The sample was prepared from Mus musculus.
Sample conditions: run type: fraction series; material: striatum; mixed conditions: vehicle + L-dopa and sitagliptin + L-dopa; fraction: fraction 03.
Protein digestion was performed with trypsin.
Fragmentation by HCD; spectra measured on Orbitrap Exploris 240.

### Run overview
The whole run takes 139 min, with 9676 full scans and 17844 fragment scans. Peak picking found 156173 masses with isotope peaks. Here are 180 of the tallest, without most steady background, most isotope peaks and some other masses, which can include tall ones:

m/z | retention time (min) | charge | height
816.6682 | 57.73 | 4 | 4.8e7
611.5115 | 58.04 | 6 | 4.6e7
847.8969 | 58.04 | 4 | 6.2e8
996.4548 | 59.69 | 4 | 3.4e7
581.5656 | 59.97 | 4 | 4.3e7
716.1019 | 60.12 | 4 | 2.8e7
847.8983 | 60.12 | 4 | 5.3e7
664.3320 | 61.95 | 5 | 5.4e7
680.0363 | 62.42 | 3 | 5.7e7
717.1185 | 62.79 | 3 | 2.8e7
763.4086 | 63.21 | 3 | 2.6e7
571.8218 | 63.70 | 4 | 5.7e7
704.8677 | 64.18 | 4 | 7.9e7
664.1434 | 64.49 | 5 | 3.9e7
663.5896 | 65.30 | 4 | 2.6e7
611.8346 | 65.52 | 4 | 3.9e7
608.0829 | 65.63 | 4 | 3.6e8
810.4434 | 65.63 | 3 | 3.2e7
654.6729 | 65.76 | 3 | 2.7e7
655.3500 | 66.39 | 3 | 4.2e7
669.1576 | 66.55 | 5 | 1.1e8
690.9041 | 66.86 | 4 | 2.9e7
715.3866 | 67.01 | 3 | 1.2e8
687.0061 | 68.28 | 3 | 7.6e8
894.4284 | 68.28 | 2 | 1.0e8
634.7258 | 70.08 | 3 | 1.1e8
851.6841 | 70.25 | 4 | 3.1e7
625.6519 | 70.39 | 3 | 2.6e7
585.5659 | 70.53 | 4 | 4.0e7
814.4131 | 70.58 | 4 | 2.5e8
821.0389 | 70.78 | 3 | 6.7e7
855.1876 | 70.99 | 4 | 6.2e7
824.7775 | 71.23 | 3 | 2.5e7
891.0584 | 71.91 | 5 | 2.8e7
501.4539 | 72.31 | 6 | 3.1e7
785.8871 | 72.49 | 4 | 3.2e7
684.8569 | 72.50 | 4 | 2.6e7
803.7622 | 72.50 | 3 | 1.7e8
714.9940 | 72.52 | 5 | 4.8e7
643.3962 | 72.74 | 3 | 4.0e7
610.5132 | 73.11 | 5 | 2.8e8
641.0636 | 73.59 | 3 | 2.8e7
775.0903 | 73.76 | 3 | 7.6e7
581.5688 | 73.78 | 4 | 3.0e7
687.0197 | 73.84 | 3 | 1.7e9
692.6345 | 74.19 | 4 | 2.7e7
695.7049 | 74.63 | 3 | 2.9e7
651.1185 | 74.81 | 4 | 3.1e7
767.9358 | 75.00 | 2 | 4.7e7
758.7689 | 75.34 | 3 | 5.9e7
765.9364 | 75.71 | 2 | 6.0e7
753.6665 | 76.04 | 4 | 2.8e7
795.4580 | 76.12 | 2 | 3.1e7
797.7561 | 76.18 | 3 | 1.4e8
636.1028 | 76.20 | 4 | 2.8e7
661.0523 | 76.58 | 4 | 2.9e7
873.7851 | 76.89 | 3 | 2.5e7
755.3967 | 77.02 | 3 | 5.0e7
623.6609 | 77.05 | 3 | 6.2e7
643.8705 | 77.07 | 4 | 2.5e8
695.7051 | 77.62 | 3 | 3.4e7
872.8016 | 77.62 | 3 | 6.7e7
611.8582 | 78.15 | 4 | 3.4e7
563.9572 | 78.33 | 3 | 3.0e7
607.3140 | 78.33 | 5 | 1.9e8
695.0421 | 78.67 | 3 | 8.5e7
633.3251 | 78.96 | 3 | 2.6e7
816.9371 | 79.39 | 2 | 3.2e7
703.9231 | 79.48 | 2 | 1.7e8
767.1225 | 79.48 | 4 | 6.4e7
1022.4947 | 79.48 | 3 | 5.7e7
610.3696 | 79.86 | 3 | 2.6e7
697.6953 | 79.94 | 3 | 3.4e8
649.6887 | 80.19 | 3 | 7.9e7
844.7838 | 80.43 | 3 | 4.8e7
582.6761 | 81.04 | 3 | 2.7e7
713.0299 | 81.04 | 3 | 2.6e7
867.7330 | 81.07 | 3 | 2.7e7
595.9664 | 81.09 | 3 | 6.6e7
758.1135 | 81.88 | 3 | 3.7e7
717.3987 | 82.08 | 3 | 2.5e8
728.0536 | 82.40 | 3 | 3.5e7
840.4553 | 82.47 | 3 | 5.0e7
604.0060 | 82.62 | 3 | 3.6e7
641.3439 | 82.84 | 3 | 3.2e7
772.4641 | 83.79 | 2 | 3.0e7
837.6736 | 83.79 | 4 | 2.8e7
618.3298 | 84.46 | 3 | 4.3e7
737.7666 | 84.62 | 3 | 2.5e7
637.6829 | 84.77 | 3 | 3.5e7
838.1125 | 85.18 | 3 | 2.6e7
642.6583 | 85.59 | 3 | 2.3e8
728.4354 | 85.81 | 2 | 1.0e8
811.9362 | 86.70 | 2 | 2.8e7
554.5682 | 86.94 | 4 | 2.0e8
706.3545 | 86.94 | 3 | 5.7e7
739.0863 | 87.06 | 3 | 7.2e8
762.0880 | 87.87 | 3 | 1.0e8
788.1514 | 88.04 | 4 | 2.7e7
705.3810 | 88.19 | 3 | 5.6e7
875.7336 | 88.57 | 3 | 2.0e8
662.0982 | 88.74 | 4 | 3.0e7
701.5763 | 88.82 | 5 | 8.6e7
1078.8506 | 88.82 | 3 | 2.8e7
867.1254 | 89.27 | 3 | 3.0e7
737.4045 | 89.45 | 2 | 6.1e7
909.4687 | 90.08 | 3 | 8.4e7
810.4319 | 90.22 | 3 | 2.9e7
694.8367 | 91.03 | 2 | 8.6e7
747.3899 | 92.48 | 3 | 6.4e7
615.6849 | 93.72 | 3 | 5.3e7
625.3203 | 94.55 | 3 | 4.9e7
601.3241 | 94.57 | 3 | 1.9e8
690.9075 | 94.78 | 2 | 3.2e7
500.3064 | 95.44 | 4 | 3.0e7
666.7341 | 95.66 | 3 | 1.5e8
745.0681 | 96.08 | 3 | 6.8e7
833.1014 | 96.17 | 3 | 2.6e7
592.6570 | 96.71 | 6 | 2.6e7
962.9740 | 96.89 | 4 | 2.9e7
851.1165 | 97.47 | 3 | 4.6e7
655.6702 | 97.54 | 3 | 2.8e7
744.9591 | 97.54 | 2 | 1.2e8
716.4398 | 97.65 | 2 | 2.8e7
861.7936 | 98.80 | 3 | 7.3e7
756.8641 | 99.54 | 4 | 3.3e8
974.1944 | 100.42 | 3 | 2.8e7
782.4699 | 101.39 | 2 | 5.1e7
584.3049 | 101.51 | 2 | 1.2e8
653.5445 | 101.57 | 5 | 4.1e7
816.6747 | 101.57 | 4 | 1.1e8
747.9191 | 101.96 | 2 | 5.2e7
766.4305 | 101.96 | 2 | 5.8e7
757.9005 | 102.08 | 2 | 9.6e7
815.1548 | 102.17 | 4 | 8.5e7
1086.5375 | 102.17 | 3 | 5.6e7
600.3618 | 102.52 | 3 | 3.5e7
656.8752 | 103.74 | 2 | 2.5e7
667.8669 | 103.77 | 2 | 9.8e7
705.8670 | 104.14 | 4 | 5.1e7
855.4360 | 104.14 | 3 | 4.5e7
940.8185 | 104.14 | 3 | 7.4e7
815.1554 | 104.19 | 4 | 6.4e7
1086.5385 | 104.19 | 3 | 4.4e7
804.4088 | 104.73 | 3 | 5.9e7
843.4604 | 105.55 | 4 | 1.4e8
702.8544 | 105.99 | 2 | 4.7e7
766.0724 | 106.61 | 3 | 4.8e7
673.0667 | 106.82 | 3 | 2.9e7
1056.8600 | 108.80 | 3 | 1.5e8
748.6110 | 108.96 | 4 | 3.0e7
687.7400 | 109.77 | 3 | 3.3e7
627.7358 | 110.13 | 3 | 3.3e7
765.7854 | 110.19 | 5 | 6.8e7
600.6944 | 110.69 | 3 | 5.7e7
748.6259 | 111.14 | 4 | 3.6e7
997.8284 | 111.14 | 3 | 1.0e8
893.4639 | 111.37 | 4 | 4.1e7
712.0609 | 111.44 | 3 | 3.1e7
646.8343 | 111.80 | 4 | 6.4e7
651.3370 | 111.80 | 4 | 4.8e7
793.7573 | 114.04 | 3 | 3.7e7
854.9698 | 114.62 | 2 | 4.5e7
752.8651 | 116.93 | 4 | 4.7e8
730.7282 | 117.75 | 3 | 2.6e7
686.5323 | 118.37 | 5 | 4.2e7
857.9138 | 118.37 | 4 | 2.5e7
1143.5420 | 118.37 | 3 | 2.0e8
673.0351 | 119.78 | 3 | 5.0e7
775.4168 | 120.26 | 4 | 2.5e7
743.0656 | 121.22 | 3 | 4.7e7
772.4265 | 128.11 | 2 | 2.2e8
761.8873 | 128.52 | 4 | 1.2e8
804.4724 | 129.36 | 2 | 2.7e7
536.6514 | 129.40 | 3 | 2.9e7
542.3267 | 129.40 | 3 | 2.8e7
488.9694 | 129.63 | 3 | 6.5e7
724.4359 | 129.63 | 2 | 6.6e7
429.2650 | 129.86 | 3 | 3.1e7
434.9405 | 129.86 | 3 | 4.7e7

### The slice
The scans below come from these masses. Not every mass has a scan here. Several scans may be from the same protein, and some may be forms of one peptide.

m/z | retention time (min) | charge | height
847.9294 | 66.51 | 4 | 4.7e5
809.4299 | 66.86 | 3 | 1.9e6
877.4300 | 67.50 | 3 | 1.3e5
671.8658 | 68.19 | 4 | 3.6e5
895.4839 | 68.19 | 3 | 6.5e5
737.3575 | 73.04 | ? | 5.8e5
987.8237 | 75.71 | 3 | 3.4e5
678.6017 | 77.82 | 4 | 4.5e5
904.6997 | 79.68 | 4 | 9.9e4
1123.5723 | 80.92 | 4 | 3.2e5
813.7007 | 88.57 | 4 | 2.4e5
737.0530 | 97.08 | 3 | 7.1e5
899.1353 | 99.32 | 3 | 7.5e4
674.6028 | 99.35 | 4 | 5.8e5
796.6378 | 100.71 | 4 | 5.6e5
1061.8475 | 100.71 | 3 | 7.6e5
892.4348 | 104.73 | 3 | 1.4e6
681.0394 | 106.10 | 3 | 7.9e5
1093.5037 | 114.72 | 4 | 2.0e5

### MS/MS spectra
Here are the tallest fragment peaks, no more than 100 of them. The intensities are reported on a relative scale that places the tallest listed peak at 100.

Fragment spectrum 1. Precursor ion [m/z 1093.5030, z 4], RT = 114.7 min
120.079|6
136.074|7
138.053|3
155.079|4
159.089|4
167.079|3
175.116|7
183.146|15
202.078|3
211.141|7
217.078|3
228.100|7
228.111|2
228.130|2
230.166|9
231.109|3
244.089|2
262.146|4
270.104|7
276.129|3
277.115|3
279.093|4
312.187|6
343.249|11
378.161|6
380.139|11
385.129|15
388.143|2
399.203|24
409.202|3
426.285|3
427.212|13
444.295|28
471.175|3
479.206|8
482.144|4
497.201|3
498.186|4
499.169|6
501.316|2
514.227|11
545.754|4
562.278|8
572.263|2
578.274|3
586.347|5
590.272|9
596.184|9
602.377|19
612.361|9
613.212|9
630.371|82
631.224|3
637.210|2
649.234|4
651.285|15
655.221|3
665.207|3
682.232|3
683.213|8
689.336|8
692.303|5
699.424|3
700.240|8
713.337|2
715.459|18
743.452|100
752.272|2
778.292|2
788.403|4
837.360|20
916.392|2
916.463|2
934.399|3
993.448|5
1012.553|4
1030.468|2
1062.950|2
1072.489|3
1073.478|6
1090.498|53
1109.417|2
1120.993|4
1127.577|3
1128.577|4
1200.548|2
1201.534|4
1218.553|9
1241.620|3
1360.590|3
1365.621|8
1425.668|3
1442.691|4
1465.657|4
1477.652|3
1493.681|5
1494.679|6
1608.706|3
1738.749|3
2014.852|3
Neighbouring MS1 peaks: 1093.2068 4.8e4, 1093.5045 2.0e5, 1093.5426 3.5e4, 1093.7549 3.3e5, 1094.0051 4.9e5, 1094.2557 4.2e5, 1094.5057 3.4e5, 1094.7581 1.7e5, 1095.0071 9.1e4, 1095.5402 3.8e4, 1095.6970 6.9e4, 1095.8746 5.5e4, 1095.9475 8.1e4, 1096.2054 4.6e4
Best hit: [TMT6plex]-LTWIPGDDNNSPITDYVVQFEEDQFQPGVWHDHSR (99%)
Explained peaks: {"120.079": "imm. F", "136.074": "imm. Y", "155.079": "int(PG)", "159.089": "imm. W", "175.116": "y1", "183.146": "int(IP-CO)", "202.078": "int(NS)", "211.141": "int(IP)", "217.078": "int(TD)", "228.130": "int(VQ)", "230.166": "cleaved tag", "244.089": "int(DQ)", "262.146": "y2", "270.104": "int(PGD)", "276.129": "int(QF)", "277.115": "int(FE)", "279.093": "int(DY)", "312.187": "int(PIT)", "343.249": "b1", "378.161": "int(DYV)", "380.139": "int(TDY)", "385.129": "int(PGDD)", "399.203": "y3", "426.285": "b2-H2O", "427.212": "int(PITD)", "444.295": "b2", "479.206": "int(TDYV)", "497.201": "y4-NH3", "499.169": "int(PGDDN)", "514.227": "y4", "545.754": "y9^2", "590.272": "int(PITDY)", "602.377": "a3", "612.361": "b3-H2O", "613.212": "int(PGDDNN)", "630.371": "b3", "651.285": "y5", "689.336": "int(PITDYV)", "692.303": "int(PGVWHD)", "715.459": "a4", "743.452": "b4", "837.360": "y6", "993.448": "y8", "1012.553": "b7", "1062.950": "y17-NH3^2", "1072.489": "y9-H2O", "1073.478": "y9-NH3", "1090.498": "y9", "1120.993": "y18^2", "1127.577": "b8", "1128.577": "b8 M+1", "1200.548": "y10-H2O", "1201.534": "y10-NH3", "1218.553": "y10", "1241.620": "b9", "1365.621": "y11", "1425.668": "b11-NH3", "1442.691": "b11", "1493.681": "y12", "1494.679": "y12 M+1", "1608.706": "y13"}

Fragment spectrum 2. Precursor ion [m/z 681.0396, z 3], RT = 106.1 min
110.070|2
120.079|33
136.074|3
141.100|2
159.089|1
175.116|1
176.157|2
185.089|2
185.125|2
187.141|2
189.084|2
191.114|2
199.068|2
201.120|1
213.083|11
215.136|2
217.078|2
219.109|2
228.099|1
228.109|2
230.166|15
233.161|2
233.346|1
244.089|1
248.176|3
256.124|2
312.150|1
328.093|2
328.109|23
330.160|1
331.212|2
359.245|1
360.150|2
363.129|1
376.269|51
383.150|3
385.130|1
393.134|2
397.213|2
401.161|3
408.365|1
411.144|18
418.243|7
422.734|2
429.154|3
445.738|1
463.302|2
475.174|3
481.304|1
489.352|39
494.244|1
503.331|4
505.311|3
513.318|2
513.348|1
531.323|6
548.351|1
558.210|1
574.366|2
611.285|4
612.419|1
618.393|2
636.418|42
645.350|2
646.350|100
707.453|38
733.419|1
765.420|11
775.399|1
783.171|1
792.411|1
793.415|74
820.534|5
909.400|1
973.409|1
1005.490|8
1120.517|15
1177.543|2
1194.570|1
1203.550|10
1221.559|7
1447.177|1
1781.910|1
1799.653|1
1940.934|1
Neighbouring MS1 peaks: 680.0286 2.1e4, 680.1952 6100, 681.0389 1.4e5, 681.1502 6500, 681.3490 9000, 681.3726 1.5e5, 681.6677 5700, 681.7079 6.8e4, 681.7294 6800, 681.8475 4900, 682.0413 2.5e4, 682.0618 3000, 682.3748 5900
Best hit: [TMT6plex]-TSIDFPDDTLAFIK[TMT6plex] (99%)
Explained peaks: {"120.079": "imm. F", "185.089": "int(PD-CO)", "185.125": "int(LA)", "187.141": "int(TL-CO)", "189.084": "int(DT-CO)", "191.114": "int(AF-CO)", "199.068": "int(DT-H2O)", "201.120": "int(SI)", "213.083": "int(PD)", "215.136": "int(TL)", "217.078": "int(DT)", "219.109": "int(AF)", "230.166": "cleaved tag", "312.150": "int(DTL-H2O)", "328.109": "int(PDD)", "330.160": "int(DTL)", "331.212": "b1", "359.245": "y1-NH3", "360.150": "int(DFP)", "376.269": "y1", "418.243": "b2", "429.154": "int(PDDT)", "475.174": "int(DFPD)", "489.352": "y2", "503.331": "a3", "513.318": "b3-H2O", "531.323": "b3", "636.418": "y3", "646.350": "b4", "707.453": "y4", "765.420": "a5", "775.399": "b5-H2O", "793.415": "b5", "820.534": "y5", "1005.490": "b7", "1120.517": "b8", "1203.550": "b9-H2O", "1221.559": "b9"}

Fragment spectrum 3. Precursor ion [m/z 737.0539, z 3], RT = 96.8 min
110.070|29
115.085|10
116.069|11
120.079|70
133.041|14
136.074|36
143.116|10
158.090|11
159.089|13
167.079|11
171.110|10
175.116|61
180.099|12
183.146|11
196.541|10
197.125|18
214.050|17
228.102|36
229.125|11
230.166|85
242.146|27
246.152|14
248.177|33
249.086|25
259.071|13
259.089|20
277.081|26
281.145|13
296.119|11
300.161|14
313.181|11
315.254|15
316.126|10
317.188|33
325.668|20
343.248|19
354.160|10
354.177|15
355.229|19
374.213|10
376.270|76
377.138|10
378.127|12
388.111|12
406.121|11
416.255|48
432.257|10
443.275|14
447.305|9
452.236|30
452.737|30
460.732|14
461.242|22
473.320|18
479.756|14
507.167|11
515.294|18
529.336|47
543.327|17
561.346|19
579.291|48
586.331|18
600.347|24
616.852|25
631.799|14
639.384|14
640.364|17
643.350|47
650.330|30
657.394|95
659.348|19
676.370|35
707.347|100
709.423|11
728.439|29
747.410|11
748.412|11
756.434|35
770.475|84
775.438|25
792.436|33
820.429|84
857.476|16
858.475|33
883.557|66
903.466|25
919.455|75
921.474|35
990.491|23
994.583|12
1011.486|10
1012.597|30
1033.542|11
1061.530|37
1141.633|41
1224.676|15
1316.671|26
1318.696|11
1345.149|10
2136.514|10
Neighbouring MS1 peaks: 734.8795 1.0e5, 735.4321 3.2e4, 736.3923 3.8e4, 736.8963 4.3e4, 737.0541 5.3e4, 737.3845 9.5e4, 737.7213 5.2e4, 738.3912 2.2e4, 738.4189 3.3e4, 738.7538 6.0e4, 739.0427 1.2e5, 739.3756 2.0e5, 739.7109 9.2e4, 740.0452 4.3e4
Best hit: [TMT6plex]-TTM[Oxidation]AGLTM[Oxidation]EELIQLVAAR (99%)
Explained peaks: {"158.090": "y1-NH3", "175.116": "y1", "229.125": "y2-NH3", "230.166": "cleaved tag", "242.146": "int(AGL)", "246.152": "y2", "300.161": "y3-NH3", "317.188": "y3", "355.229": "int(LIQ)", "378.127": "int(TM[Oxidation]E)", "388.111": "int(M[Oxidation]EE-H2O)", "406.121": "int(M[Oxidation]EE)", "416.255": "y4", "432.257": "b2", "507.167": "int(TM[Oxidation]EE)", "515.294": "b3-CH4SO", "529.336": "y5", "579.291": "b3", "586.331": "b4-CH4SO", "640.364": "y6-NH3", "643.350": "b5-CH4SO", "650.330": "b4", "657.394": "y6", "707.347": "b5", "756.434": "b6-CH4SO", "770.475": "y7", "792.436": "a6", "820.429": "b6", "857.476": "b7-CH4SO", "883.557": "y8", "903.466": "b7-H2O", "921.474": "b7", "994.583": "y9-H2O", "1012.597": "y9", "1141.633": "y10", "1224.676": "y11-CH4SO"}

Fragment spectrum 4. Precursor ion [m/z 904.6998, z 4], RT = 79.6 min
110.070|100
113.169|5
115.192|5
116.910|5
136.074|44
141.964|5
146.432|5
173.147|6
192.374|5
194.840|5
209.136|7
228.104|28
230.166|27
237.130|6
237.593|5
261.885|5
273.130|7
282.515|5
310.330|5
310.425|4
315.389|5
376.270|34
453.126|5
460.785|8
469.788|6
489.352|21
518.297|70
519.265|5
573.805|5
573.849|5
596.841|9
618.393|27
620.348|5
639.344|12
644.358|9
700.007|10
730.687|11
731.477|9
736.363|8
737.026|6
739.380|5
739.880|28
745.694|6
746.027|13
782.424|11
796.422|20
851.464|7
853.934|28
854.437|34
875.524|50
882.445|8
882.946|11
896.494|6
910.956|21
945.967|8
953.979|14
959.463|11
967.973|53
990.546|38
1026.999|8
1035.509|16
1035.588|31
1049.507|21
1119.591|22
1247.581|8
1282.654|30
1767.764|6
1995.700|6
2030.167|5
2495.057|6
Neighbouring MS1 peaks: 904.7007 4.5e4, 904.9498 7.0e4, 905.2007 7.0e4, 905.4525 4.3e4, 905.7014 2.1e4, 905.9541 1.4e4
Best hit: [TMT6plex]-WFK[TMT6plex]N[Deamidated]GQGSNLDGGNYHVYEN[Deamidated]GSLEIK[TMT6plex] (99%)
Explained peaks: {"110.070": "imm. H", "136.074": "imm. Y", "209.136": "int(HV-CO)", "230.166": "cleaved tag", "237.130": "int(HV)", "376.270": "y1", "460.785": "b3^2", "489.352": "y2", "518.297": "b4^2", "618.393": "y3", "620.348": "int(FK[TMT6plex]N[Deamidated])", "639.344": "b7^2", "731.477": "y4", "739.880": "b9^2", "745.694": "b16^3", "746.027": "b16^3 M+1", "796.422": "b10^2", "853.934": "b11^2", "854.437": "b11^2 M+1", "875.524": "y6", "882.445": "b12^2", "882.946": "b12^2 M+1", "910.956": "b13^2", "959.463": "b14-NH3^2", "967.973": "b14^2", "990.546": "y7", "1035.588": "b4", "1049.507": "b15^2", "1119.591": "y8", "1282.654": "y9"}

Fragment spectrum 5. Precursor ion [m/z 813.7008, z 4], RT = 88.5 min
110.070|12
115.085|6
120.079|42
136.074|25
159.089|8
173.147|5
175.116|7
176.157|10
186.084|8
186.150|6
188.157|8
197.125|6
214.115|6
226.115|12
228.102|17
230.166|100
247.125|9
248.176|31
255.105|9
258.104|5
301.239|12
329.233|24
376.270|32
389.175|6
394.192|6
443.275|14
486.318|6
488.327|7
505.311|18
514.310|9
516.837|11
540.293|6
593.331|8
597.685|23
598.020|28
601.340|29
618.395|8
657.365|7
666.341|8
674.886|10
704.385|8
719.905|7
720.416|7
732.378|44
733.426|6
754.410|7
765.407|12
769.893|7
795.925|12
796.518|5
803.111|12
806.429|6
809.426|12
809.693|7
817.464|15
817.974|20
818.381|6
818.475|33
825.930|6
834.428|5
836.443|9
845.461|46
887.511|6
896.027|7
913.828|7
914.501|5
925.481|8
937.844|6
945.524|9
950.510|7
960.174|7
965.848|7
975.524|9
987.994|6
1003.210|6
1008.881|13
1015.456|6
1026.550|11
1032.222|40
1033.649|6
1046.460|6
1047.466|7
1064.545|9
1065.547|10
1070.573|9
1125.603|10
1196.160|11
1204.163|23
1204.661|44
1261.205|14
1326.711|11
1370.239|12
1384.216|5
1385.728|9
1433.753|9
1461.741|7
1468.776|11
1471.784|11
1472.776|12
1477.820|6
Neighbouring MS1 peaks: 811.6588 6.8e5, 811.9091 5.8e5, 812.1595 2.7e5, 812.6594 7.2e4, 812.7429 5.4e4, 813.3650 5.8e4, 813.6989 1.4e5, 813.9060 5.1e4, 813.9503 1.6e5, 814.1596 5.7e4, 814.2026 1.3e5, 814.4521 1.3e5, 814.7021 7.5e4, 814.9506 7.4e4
Best hit: [TMT6plex]-VNASMLPQYIDRPVC[Carbamidomethyl]FVGK[TMT6plex]LEK[TMT6plex] (99%)
Explained peaks: {"120.079": "imm. F", "136.074": "imm. Y", "230.166": "cleaved tag", "301.239": "a1", "329.233": "b1", "376.270": "y1", "389.175": "int(PQY)", "443.275": "b2", "486.318": "a3", "488.327": "y4^2", "505.311": "y2", "514.310": "b3", "516.837": "y5^2", "597.685": "y11^3", "598.020": "y11^3 M+1", "601.340": "b4", "618.395": "y3", "704.385": "a5", "732.378": "b5", "803.111": "y16^3", "809.426": "b12^2", "817.464": "a6", "817.974": "y10^2", "818.475": "y10^2 M+1", "845.461": "b6", "887.511": "y11-NH3^2", "896.027": "y11^2", "925.481": "b7-NH3", "1070.573": "b8", "1204.163": "y16^2", "1204.661": "y16^2 M+1", "1461.741": "b11"}

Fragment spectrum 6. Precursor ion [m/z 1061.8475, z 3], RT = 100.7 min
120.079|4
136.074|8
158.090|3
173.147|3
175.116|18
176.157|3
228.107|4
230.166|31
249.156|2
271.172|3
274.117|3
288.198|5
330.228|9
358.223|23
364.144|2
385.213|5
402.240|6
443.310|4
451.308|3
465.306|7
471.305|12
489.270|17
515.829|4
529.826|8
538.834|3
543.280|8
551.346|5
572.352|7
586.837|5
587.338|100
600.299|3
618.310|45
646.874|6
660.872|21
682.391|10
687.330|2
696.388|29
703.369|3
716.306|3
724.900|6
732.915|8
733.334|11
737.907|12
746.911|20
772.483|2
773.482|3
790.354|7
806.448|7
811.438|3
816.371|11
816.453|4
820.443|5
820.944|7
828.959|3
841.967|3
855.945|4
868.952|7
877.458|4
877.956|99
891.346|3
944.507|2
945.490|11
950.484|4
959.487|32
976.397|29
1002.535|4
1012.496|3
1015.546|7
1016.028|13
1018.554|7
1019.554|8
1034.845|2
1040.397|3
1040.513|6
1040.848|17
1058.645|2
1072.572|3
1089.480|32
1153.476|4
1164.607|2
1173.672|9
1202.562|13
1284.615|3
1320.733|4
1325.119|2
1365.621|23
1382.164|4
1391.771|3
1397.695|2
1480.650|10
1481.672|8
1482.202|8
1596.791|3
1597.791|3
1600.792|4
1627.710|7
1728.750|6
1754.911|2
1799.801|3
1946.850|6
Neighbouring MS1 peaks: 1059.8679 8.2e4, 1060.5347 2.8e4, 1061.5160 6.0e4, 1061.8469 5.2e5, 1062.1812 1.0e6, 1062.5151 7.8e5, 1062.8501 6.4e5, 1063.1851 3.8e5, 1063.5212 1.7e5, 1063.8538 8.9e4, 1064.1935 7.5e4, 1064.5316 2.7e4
Best hit: [TMT6plex]-QITK[TMT6plex]EDFATFDYILC[Carbamidomethyl]M[Oxidation]DESNLR (99%)
Explained peaks: {"120.079": "imm. F", "136.074": "imm. Y", "158.090": "y1-NH3", "175.116": "y1", "230.166": "cleaved tag", "271.172": "y2-NH3", "274.117": "int(LC[Carbamidomethyl])", "288.198": "y2", "330.228": "a1", "358.223": "b1", "364.144": "int(TFD)", "385.213": "y3-NH3", "402.240": "y3", "443.310": "a2", "465.306": "b4^2", "471.305": "b2", "489.270": "y4", "529.826": "b5^2", "572.352": "b3", "587.338": "b6^2", "600.299": "y5-H2O", "618.310": "y5", "660.872": "b7^2", "696.388": "b8^2", "703.369": "int(TK[TMT6plex]ED)", "716.306": "y6-NH3", "733.334": "y6", "737.907": "b9-H2O^2", "746.911": "b9^2", "811.438": "b10-H2O^2", "816.371": "y7-CH4SO", "820.443": "b10^2", "820.944": "b10^2 M+1", "868.952": "b11-H2O^2", "877.956": "b11^2", "950.484": "b12-H2O^2", "959.487": "b12^2", "976.397": "y8-CH4SO", "1016.028": "b13^2", "1040.397": "y8", "1040.513": "precursor-CH4SO^3", "1040.848": "precursor-CH4SO^3 M+1", "1058.645": "b5", "1072.572": "b14^2", "1089.480": "y9-CH4SO", "1153.476": "y9", "1173.672": "b6", "1202.562": "y10-CH4SO", "1320.733": "b7", "1365.621": "y11-CH4SO", "1391.771": "b8", "1480.650": "y12-CH4SO", "1627.710": "y13-CH4SO", "1754.911": "b11", "1799.801": "y15-CH4SO"}

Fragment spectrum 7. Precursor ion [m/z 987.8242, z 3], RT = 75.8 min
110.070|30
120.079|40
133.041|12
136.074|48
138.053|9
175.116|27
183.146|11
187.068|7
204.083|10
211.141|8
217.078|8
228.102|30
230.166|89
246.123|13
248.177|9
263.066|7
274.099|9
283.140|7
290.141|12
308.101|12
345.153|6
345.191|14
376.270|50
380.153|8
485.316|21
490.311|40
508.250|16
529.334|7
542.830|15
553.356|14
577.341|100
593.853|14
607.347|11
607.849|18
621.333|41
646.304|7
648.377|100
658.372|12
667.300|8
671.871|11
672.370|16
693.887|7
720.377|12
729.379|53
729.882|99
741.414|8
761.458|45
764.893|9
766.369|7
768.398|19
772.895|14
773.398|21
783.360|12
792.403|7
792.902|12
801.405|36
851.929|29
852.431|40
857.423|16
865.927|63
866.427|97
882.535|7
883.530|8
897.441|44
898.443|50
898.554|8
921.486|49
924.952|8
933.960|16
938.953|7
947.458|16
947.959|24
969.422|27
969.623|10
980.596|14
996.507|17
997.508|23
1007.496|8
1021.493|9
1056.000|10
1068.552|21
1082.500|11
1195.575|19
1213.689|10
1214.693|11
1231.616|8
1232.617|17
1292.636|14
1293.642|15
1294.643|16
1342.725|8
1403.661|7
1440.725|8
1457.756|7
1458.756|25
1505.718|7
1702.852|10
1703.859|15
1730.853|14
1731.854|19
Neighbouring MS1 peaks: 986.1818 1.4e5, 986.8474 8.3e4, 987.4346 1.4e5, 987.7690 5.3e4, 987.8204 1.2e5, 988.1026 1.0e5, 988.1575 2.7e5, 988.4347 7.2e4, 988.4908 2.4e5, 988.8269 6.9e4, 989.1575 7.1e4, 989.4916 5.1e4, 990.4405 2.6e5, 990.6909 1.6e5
Best hit: [TMT6plex]-ALRITNVSEEDSGEYFC[Carbamidomethyl]LASNK[TMT6plex] (99%)
Explained peaks: {"120.079": "imm. F", "133.041": "imm. C(cam)", "136.074": "imm. Y", "187.068": "int(GE)", "217.078": "int(SE)", "230.166": "cleaved tag", "274.099": "int(SGE)", "308.101": "int(FC[Carbamidomethyl])", "345.153": "int(C[Carbamidomethyl]LA)", "376.270": "y1", "490.311": "y2", "542.830": "b8^2", "553.356": "b3-NH3", "577.341": "y3", "607.347": "b9^2", "648.377": "y4", "671.871": "b10^2", "672.370": "b10^2 M+1", "720.377": "b11-H2O^2", "729.379": "b11^2", "761.458": "y5", "772.895": "b12^2", "773.398": "b12^2 M+1", "792.403": "b13-H2O^2", "792.902": "b13-NH3^2", "801.405": "b13^2", "857.423": "b14-NH3^2", "865.927": "b14^2", "866.427": "b14^2 M+1", "898.554": "b6", "921.486": "y6", "938.953": "b15-NH3^2", "947.458": "b15^2", "947.959": "b15^2 M+1", "980.596": "b7-NH3", "1068.552": "y7", "1213.689": "b9", "1214.693": "b9 M+1", "1231.616": "y8", "1342.725": "b10", "1440.725": "b11-NH3", "1457.756": "b11", "1702.852": "a14", "1703.859": "a14 M+1", "1730.853": "b14", "1731.854": "b14 M+1"}

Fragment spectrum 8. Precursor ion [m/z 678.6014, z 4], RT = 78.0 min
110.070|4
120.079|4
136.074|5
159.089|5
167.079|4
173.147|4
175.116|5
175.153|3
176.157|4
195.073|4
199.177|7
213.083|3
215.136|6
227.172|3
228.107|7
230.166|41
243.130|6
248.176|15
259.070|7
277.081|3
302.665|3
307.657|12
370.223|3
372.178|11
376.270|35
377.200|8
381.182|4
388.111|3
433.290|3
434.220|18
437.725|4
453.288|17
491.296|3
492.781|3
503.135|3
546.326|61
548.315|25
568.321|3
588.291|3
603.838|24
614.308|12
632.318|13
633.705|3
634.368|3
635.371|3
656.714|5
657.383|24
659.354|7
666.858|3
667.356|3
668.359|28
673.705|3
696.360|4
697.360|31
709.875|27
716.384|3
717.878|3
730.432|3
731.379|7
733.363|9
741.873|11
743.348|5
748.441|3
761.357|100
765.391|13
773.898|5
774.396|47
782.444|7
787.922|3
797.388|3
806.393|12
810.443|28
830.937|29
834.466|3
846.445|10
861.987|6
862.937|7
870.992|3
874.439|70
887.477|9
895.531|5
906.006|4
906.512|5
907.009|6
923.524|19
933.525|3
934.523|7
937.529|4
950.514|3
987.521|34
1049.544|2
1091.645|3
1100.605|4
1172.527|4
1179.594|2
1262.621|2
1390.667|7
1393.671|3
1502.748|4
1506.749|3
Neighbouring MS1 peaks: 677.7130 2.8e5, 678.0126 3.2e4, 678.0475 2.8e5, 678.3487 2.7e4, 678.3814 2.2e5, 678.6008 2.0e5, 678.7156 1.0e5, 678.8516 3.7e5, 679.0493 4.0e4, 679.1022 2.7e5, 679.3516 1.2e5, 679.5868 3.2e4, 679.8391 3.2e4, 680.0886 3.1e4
Best hit: [TMT6plex]-M[Oxidation]GPTELLIEM[Oxidation]EDWK[TMT6plex]GDK[TMT6plex] (99%)
Explained peaks: {"159.089": "imm. W", "199.177": "int(LL-CO)", "215.136": "int(EL-CO)", "227.172": "int(LL)", "230.166": "cleaved tag", "243.130": "int(EL)", "259.070": "int(EM[Oxidation]-H2O)", "277.081": "int(EM[Oxidation])", "370.223": "b2-CH4SO", "376.270": "y1", "377.200": "b1", "434.220": "b2", "453.288": "y4^2", "491.296": "y2", "546.326": "y5^2", "548.315": "y3", "568.321": "b4-CH4SO", "603.838": "y6^2", "614.308": "b4-H2O", "632.318": "b4", "659.354": "y7-H2O^2", "668.359": "y7^2", "697.360": "b5-CH4SO", "709.875": "y8-CH4SO^2", "716.384": "int(DWK[TMT6plex]G)", "733.363": "y8-NH3^2", "741.873": "y8^2", "743.348": "b5-H2O", "761.357": "b5", "774.396": "y9-CH4SO^2", "797.388": "y9-H2O^2", "806.393": "y9^2", "810.443": "b6-CH4SO", "830.937": "y10-CH4SO^2", "846.445": "a6", "862.937": "y10^2", "874.439": "b6", "923.524": "b7-CH4SO", "987.521": "b7", "1091.645": "y5", "1100.605": "b8"}

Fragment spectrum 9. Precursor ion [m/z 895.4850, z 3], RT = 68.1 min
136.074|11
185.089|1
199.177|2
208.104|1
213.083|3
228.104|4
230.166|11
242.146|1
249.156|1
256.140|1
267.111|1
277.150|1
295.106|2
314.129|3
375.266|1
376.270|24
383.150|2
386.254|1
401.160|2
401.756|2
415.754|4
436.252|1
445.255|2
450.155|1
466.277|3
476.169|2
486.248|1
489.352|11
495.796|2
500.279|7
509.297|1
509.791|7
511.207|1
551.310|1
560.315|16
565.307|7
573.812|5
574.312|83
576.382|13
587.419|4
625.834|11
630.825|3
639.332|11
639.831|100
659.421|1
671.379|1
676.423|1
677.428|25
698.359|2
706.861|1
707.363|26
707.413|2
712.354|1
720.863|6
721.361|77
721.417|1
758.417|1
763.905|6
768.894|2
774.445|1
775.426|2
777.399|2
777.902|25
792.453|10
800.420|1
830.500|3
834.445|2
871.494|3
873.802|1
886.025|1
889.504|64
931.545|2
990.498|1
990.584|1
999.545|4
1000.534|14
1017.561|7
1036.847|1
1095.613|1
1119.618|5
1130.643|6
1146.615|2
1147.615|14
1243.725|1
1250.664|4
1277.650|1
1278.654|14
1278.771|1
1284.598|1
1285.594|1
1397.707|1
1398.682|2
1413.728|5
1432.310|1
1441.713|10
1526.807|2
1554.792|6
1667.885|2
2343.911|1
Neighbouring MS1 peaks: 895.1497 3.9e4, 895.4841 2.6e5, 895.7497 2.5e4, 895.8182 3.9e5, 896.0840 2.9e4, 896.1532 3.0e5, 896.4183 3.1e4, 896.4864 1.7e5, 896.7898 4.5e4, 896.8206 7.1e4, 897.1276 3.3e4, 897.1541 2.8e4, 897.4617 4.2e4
Best hit: [TMT6plex]-K[TMT6plex]GGETSEMYLIQPDTSIK[TMT6plex] (99%)
Explained peaks: {"136.074": "imm. Y", "185.089": "int(PD-CO)", "213.083": "int(PD)", "230.166": "cleaved tag", "242.146": "int(IQ)", "249.156": "int(YL-CO)", "267.111": "int(MY-CO)", "277.150": "int(YL)", "295.106": "int(MY)", "314.129": "int(PDT)", "376.270": "y1", "401.160": "int(PDTS)", "415.754": "b4^2", "436.252": "y6-H2O^2", "445.255": "y6^2", "466.277": "b5^2", "489.352": "y2", "500.279": "y7-H2O^2", "509.791": "b6^2", "565.307": "b7-H2O^2", "574.312": "b7^2", "576.382": "y3", "587.419": "b1", "630.825": "b8-H2O^2", "639.831": "b8^2", "659.421": "y4-H2O", "677.428": "y4", "712.354": "b9-H2O^2", "721.361": "b9^2", "768.894": "b10-H2O^2", "774.445": "y5-H2O", "775.426": "y5-NH3", "777.902": "b10^2", "792.453": "y5", "830.500": "b4", "834.445": "b11^2", "871.494": "y6-H2O", "889.504": "y6", "931.545": "b5", "999.545": "y7-H2O", "1000.534": "y7-NH3", "1017.561": "y7", "1119.618": "a7", "1130.643": "y8", "1147.615": "b7", "1243.725": "y9", "1250.664": "a8", "1278.654": "b8", "1413.728": "a9", "1441.713": "b9", "1526.807": "a10", "1554.792": "b10", "1667.885": "b11"}

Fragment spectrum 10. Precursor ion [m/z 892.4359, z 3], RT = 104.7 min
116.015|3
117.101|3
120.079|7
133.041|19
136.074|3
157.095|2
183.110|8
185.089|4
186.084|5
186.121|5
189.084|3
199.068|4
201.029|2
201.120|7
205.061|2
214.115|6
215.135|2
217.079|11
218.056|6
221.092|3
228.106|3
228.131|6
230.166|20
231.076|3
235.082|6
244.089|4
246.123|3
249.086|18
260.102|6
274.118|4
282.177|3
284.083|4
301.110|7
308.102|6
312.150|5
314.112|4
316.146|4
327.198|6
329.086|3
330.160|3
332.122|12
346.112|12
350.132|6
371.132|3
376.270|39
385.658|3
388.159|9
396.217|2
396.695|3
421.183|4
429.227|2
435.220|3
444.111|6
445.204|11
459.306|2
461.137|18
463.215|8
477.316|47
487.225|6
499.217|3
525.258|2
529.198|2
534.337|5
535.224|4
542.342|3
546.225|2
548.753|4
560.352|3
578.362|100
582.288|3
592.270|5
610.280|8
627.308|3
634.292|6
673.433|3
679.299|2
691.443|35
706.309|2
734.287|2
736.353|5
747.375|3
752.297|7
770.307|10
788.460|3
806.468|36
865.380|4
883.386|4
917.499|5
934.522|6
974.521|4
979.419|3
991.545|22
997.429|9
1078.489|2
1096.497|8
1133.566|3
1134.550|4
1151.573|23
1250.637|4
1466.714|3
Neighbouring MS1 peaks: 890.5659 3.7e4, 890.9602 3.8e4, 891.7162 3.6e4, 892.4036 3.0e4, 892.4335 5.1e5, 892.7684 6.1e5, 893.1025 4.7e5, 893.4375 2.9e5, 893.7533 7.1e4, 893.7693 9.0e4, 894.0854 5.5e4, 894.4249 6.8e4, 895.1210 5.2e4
Best hit: M[Oxidation]TTLFC[Carbamidomethyl]INVLSEVC[Carbamidomethyl]GQDITTK[TMT6plex] (99%)
Explained peaks: {"120.079": "imm. F", "133.041": "imm. C(cam)", "183.110": "int(LS-H2O)", "185.089": "b2-CH4SO", "186.084": "int(GQ)", "186.121": "int(NV-CO)", "189.084": "int(SE-CO)", "199.068": "int(SE-H2O)", "201.120": "int(LS)", "214.115": "int(NV)", "215.135": "int(TL)", "217.079": "int(SE)", "218.056": "int(C[Carbamidomethyl]G)", "221.092": "a2", "228.131": "int(IN)", "230.166": "cleaved tag", "231.076": "b2-H2O", "244.089": "int(QD)", "246.123": "int(C[Carbamidomethyl]I-CO)", "249.086": "b2", "260.102": "int(VC[Carbamidomethyl])", "274.118": "int(C[Carbamidomethyl]I)", "301.110": "int(GQD)", "308.102": "int(FC[Carbamidomethyl])", "312.150": "int(LSE-H2O)", "316.146": "int(SEV)", "327.198": "int(INV)", "330.160": "int(LSE)", "332.122": "b3-H2O", "346.112": "int(C[Carbamidomethyl]GQ)", "350.132": "b3", "376.270": "y1", "388.159": "int(C[Carbamidomethyl]IN)", "421.183": "int(LFC[Carbamidomethyl])", "429.227": "int(VLSE)", "435.220": "a4", "445.204": "b4-H2O", "459.306": "y2-H2O", "461.137": "int(C[Carbamidomethyl]GQD)", "463.215": "b4", "477.316": "y2", "487.225": "int(C[Carbamidomethyl]INV)", "535.224": "int(FC[Carbamidomethyl]IN)", "560.352": "y3-H2O", "578.362": "y3", "582.288": "a5", "592.270": "b5-H2O", "610.280": "b5", "673.433": "y4-H2O", "691.443": "y4", "706.309": "b6-CH4SO", "752.297": "b6-H2O", "770.307": "b6", "788.460": "y5-H2O", "806.468": "y5", "865.380": "b7-H2O", "883.386": "b7", "917.499": "y6-NH3", "934.522": "y6", "974.521": "y7-NH3", "979.419": "b8-H2O", "991.545": "y7", "997.429": "b8", "1078.489": "b9-H2O", "1096.497": "b9", "1133.566": "y8-H2O", "1134.550": "y8-NH3", "1151.573": "y8", "1250.637": "y9", "1466.714": "y11"}

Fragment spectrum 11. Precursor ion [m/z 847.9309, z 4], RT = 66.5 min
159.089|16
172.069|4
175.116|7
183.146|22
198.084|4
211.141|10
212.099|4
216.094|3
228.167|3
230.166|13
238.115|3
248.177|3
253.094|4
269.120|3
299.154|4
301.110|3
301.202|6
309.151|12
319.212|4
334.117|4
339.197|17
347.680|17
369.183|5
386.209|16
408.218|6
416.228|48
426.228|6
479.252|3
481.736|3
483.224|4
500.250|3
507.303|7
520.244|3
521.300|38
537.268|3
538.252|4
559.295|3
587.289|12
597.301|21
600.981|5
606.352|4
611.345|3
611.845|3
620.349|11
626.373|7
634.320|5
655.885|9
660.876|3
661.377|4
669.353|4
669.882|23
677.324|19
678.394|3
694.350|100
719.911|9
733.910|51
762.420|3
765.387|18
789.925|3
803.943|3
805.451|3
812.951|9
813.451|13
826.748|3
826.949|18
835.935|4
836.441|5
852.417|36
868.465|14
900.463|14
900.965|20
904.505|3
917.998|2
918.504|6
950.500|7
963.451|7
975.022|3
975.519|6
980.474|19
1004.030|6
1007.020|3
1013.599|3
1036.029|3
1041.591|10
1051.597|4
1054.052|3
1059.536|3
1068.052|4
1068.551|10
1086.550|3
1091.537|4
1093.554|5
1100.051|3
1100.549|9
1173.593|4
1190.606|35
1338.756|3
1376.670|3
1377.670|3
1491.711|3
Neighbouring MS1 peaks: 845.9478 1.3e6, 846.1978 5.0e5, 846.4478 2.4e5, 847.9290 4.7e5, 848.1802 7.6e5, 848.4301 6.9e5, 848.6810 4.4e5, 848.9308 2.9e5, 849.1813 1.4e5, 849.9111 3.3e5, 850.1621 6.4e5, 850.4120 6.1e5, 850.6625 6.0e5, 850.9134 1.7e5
Best hit: [TMT6plex]-AN[Deamidated]GNPK[TMT6plex]PTVQWM[Oxidation]VNGEPLQSAPPNPNR (98%)
Explained peaks: {"159.089": "imm. W", "172.069": "int(GN)", "175.116": "y1", "183.146": "int(PL-CO)", "198.084": "int(QS-H2O)", "211.141": "int(PL)", "212.099": "int(NP)", "216.094": "int(QS)", "230.166": "cleaved tag", "269.120": "int(GNP)", "299.154": "y5^2", "301.110": "int(NGE)", "301.202": "b1", "309.151": "int(PPN)", "334.117": "int(WM[Oxidation])", "339.197": "int(PLQ)", "347.680": "y6^2", "369.183": "y3-NH3", "386.209": "y3", "416.228": "b2", "426.228": "int(PTVQ)", "481.736": "y9-H2O^2", "483.224": "y4-NH3", "500.250": "y4", "520.244": "int(PPNPN)", "521.300": "b6^2", "559.295": "a4", "587.289": "b4", "597.301": "y5", "611.345": "b8-H2O^2", "611.845": "b8-H2O^2 M+1", "620.349": "b8^2", "626.373": "int(GNPK[TMT6plex])", "660.876": "b9-H2O^2", "661.377": "b9-H2O^2 M+1", "669.882": "b9^2", "677.324": "y6-NH3", "694.350": "y6", "733.910": "b10^2", "765.387": "y7", "826.949": "b11^2", "852.417": "y8", "900.463": "b12^2", "900.965": "b12^2 M+1", "963.451": "y9-NH3", "980.474": "y9", "1007.020": "b14^2", "1013.599": "a6", "1041.591": "b6", "1091.537": "b16-NH3^2", "1093.554": "y10", "1100.051": "b16^2", "1190.606": "y11", "1338.756": "b9", "1376.670": "y13", "1377.670": "y13 M+1"}

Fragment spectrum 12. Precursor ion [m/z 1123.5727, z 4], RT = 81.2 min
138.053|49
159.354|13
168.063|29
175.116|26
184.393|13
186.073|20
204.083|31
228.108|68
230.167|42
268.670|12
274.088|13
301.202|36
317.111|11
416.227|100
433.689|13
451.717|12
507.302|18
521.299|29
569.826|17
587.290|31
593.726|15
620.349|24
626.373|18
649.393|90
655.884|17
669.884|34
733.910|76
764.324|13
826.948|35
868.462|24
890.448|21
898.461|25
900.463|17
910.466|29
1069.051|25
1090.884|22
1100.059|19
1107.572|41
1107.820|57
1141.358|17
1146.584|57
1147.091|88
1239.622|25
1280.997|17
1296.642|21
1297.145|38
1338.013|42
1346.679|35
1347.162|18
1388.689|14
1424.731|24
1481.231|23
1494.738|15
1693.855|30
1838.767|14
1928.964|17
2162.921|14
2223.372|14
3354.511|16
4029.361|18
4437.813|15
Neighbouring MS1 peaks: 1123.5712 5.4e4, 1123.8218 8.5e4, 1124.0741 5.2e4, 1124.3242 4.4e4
Best hit: [TMT6plex]-AN[Deamidated]GNPK[TMT6plex]PTVQWM[Oxidation]VNGEPLQSAPPNPNREVAGDTIIFR selected as M+1 (80%) or [TMT6plex]-AN[Deamidated]GNPK[TMT6plex]PTVQWM[Oxidation]VN[Deamidated]GEPLQSAPPNPNREVAGDTIIFR (10%)
Explained peaks for the first candidate: {"175.116": "y1", "230.167": "cleaved tag", "301.202": "b1", "416.227": "b2", "521.299": "b6^2", "569.826": "b7^2", "587.290": "b4", "620.349": "b8^2", "626.373": "int(GNPK[TMT6plex])", "649.393": "y5", "669.884": "b9^2", "733.910": "b10^2", "826.948": "b11^2", "898.461": "y16^2", "900.463": "b12^2", "1100.059": "b16^2", "1146.584": "y21^2", "1147.091": "y21^2 M+1", "1239.622": "y23^2", "1296.642": "y24^2", "1297.145": "y24^2 M+1"}

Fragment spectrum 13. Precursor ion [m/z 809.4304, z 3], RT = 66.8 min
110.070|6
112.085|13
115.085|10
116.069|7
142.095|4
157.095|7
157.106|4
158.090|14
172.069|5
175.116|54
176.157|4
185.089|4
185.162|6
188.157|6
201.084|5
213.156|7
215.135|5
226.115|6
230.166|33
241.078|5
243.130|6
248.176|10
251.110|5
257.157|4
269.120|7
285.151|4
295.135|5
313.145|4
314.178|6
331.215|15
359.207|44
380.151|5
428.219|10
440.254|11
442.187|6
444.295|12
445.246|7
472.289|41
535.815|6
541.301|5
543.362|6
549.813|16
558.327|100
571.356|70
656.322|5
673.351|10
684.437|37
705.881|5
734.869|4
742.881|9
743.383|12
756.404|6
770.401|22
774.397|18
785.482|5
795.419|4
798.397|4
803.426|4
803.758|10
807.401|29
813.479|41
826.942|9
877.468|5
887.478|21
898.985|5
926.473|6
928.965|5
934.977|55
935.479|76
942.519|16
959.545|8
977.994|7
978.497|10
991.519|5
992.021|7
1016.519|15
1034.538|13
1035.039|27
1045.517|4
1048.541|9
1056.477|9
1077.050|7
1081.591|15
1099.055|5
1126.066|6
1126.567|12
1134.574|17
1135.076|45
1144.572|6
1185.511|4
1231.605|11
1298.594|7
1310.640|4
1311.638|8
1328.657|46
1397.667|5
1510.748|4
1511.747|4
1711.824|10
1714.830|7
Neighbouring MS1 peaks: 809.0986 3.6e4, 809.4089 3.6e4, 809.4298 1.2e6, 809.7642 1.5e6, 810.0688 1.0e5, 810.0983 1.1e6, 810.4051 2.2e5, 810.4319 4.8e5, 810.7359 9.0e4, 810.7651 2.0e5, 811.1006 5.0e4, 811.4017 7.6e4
Best hit: [TMT6plex]-EIVIEERPSQELTDLNGVR (99%)
Explained peaks: {"112.085": "imm. R-NH3", "157.095": "int(GV)", "157.106": "y1-H2O", "158.090": "y1-NH3", "172.069": "int(NG)", "175.116": "y1", "185.089": "int(PS)", "185.162": "int(IV-CO)", "213.156": "int(IV)", "215.135": "int(LT)", "230.166": "cleaved tag", "243.130": "int(IE)", "257.157": "y2-NH3", "285.151": "int(LNG)", "295.135": "int(PSQ-H2O)", "313.145": "int(PSQ)", "314.178": "y3-NH3", "331.215": "a1", "359.207": "b1", "428.219": "y4-NH3", "442.187": "int(PSQE)", "444.295": "a2", "445.246": "y4", "472.289": "b2", "541.301": "y5-NH3", "543.362": "a3", "549.813": "b7^2", "558.327": "y5", "571.356": "b3", "656.322": "y12-NH3^2", "673.351": "y6", "684.437": "b4", "705.881": "b10^2", "742.881": "y13^2", "743.383": "y13^2 M+1", "770.401": "b11^2", "774.397": "y7", "785.482": "a5", "798.397": "y14-H2O^2", "803.426": "precursor-H2O^3", "803.758": "precursor-NH3^3", "807.401": "y14^2", "813.479": "b5", "826.942": "b12^2", "877.468": "b13^2", "887.478": "y8", "926.473": "b14-NH3^2", "934.977": "b14^2", "935.479": "b14^2 M+1", "942.519": "b6", "977.994": "y17^2", "978.497": "y17^2 M+1", "991.519": "b15^2", "992.021": "b15^2 M+1", "1016.519": "y9", "1034.538": "y18^2", "1035.039": "y18^2 M+1", "1048.541": "b16^2", "1077.050": "b17^2", "1081.591": "b7-NH3", "1126.567": "y10-H2O", "1144.572": "y10", "1231.605": "y11", "1310.640": "y12-H2O", "1311.638": "y12-NH3", "1328.657": "y12"}

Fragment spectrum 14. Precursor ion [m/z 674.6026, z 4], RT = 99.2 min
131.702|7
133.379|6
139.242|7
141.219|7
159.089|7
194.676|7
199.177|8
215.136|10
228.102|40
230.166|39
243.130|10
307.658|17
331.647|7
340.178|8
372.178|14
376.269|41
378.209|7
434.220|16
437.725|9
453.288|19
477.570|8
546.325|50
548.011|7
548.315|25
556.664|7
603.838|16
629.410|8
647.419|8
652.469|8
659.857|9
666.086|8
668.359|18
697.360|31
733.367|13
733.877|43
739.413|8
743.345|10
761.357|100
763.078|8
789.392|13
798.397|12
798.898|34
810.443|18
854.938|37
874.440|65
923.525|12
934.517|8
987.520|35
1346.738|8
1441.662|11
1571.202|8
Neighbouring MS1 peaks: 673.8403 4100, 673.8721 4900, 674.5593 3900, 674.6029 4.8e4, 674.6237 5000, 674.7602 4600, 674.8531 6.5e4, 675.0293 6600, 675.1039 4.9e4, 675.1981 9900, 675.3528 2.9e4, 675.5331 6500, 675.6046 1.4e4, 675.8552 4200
Against scan 8, this peptide measures about 16.00 Da lighter. Recurring here: scan 8's b6, b7, y1, y3, y4^2, y5^2, y6^2 and y7^2. Moved by the same mass, divided by the ion's charge: scan 8's y8^2 to 733.877, y9^2 to 798.397, y10^2 to 854.938.
Best hit: [TMT6plex]-M[Oxidation]GPTELLIEMEDWK[TMT6plex]GDK[TMT6plex] (99%)
Explained peaks: {"159.089": "imm. W", "215.136": "int(EL-CO)", "230.166": "cleaved tag", "243.130": "int(EL)", "376.269": "y1", "434.220": "b2", "453.288": "y4^2", "546.325": "y5^2", "548.315": "y3", "603.838": "y6^2", "668.359": "y7^2", "697.360": "b5-CH4SO", "733.367": "a5", "733.877": "y8^2", "743.345": "b5-H2O", "761.357": "b5", "789.392": "y9-H2O^2", "798.397": "y9^2", "810.443": "b6-CH4SO", "854.938": "y10^2", "874.440": "b6", "923.525": "b7-CH4SO", "987.520": "b7"}

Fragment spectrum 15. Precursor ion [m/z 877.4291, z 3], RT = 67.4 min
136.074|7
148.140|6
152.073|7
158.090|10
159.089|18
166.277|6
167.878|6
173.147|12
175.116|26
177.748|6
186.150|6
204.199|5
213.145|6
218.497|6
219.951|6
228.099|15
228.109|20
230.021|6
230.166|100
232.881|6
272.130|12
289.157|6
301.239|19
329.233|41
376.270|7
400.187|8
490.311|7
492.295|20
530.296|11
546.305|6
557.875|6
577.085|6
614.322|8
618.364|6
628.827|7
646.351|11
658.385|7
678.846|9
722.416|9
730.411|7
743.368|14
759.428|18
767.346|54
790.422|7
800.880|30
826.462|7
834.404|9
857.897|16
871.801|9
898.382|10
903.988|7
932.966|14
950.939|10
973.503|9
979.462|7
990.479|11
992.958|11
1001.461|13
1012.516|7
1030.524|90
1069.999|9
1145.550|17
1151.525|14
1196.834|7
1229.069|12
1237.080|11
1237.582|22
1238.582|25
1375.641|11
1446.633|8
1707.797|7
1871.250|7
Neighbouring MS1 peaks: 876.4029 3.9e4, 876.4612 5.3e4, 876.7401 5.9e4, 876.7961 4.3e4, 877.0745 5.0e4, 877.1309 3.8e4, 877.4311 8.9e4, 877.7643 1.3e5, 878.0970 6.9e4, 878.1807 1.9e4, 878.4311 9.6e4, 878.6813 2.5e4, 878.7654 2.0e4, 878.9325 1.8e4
Best hit: [TMT6plex]-VYC[Carbamidomethyl]DMK[TMT6plex]TEN[Deamidated]GGWTVIQNR (99%)
Explained peaks: {"136.074": "imm. Y", "158.090": "y1-NH3", "159.089": "imm. W", "175.116": "y1", "230.166": "cleaved tag", "272.130": "y2-NH3", "289.157": "y2", "301.239": "a1", "329.233": "b1", "400.187": "y3-NH3", "492.295": "b2", "530.296": "y4", "678.846": "b7^2", "730.411": "y6", "743.368": "b8^2", "767.346": "b4", "800.880": "b9^2", "857.897": "b11^2", "898.382": "b5", "950.939": "b12^2", "973.503": "y8", "992.958": "b13-NH3^2", "1001.461": "b13^2", "1012.516": "y9-H2O", "1030.524": "y9", "1069.999": "y16^2", "1145.550": "y10", "1151.525": "y17^2", "1375.641": "y12"}

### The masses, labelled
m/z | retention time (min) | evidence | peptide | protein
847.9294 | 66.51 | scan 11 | [TMT6plex]-AN[Deamidated]GNPK[TMT6plex]PTVQWM[Oxidation]VNGEPLQSAPPNPNR | Nfasc
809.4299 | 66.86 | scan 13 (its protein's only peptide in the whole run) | [TMT6plex]-EIVIEERPSQELTDLNGVR | Mri1 (rests on one peptide)
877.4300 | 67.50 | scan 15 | [TMT6plex]-VYC[Carbamidomethyl]DMK[TMT6plex]TEN[Deamidated]GGWTVIQNR | Fgb
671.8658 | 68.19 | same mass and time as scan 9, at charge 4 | [TMT6plex]-K[TMT6plex]GGETSEMYLIQPDTSIK[TMT6plex] | Fgb
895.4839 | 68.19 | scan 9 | [TMT6plex]-K[TMT6plex]GGETSEMYLIQPDTSIK[TMT6plex] | Fgb
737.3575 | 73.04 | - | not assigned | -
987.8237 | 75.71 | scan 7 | [TMT6plex]-ALRITNVSEEDSGEYFC[Carbamidomethyl]LASNK[TMT6plex] | Nfasc
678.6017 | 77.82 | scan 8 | [TMT6plex]-M[Oxidation]GPTELLIEM[Oxidation]EDWK[TMT6plex]GDK[TMT6plex] | Fgb
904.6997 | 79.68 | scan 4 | [TMT6plex]-WFK[TMT6plex]N[Deamidated]GQGSNLDGGNYHVYEN[Deamidated]GSLEIK[TMT6plex] | Nfasc
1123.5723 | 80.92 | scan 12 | [TMT6plex]-AN[Deamidated]GNPK[TMT6plex]PTVQWM[Oxidation]VNGEPLQSAPPNPNREVAGDTIIFR selected as M+1 (modification uncertain) | Nfasc
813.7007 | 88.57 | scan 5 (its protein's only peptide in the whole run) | [TMT6plex]-VNASMLPQYIDRPVC[Carbamidomethyl]FVGK[TMT6plex]LEK[TMT6plex] | Rpa3 (rests on one peptide)
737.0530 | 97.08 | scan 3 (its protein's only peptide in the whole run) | [TMT6plex]-TTM[Oxidation]AGLTM[Oxidation]EELIQLVAAR | Rnf214 (rests on one peptide)
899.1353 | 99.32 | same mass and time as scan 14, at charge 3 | [TMT6plex]-M[Oxidation]GPTELLIEMEDWK[TMT6plex]GDK[TMT6plex] | Fgb
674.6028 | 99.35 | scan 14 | [TMT6plex]-M[Oxidation]GPTELLIEMEDWK[TMT6plex]GDK[TMT6plex] | Fgb
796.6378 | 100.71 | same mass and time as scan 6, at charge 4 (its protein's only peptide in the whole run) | [TMT6plex]-QITK[TMT6plex]EDFATFDYILC[Carbamidomethyl]M[Oxidation]DESNLR | Acp1 (rests on one peptide)
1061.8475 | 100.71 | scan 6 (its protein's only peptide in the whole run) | [TMT6plex]-QITK[TMT6plex]EDFATFDYILC[Carbamidomethyl]M[Oxidation]DESNLR | Acp1 (rests on one peptide)
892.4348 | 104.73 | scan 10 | M[Oxidation]TTLFC[Carbamidomethyl]INVLSEVC[Carbamidomethyl]GQDITTK[TMT6plex] | Ppp2r1a
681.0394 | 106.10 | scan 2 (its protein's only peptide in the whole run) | [TMT6plex]-TSIDFPDDTLAFIK[TMT6plex] | Sema6d (rests on one peptide)
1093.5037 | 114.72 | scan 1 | [TMT6plex]-LTWIPGDDNNSPITDYVVQFEEDQFQPGVWHDHSR | Nfasc

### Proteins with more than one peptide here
- Scans 1, 4, 7, 11 and 12: 5 peptides of Neurofascin (Nfasc, Q810U3). These scans cover residues 300-321, 360-396, 464-489 and 646-680 of its 1240 residues.
- Scans 8, 9, 14 and 15: 3 peptides of Fibrinogen beta chain (Fgb, Q8K0E8). These scans cover residues 237-254, 258-275 and 325-341 of its 481 residues.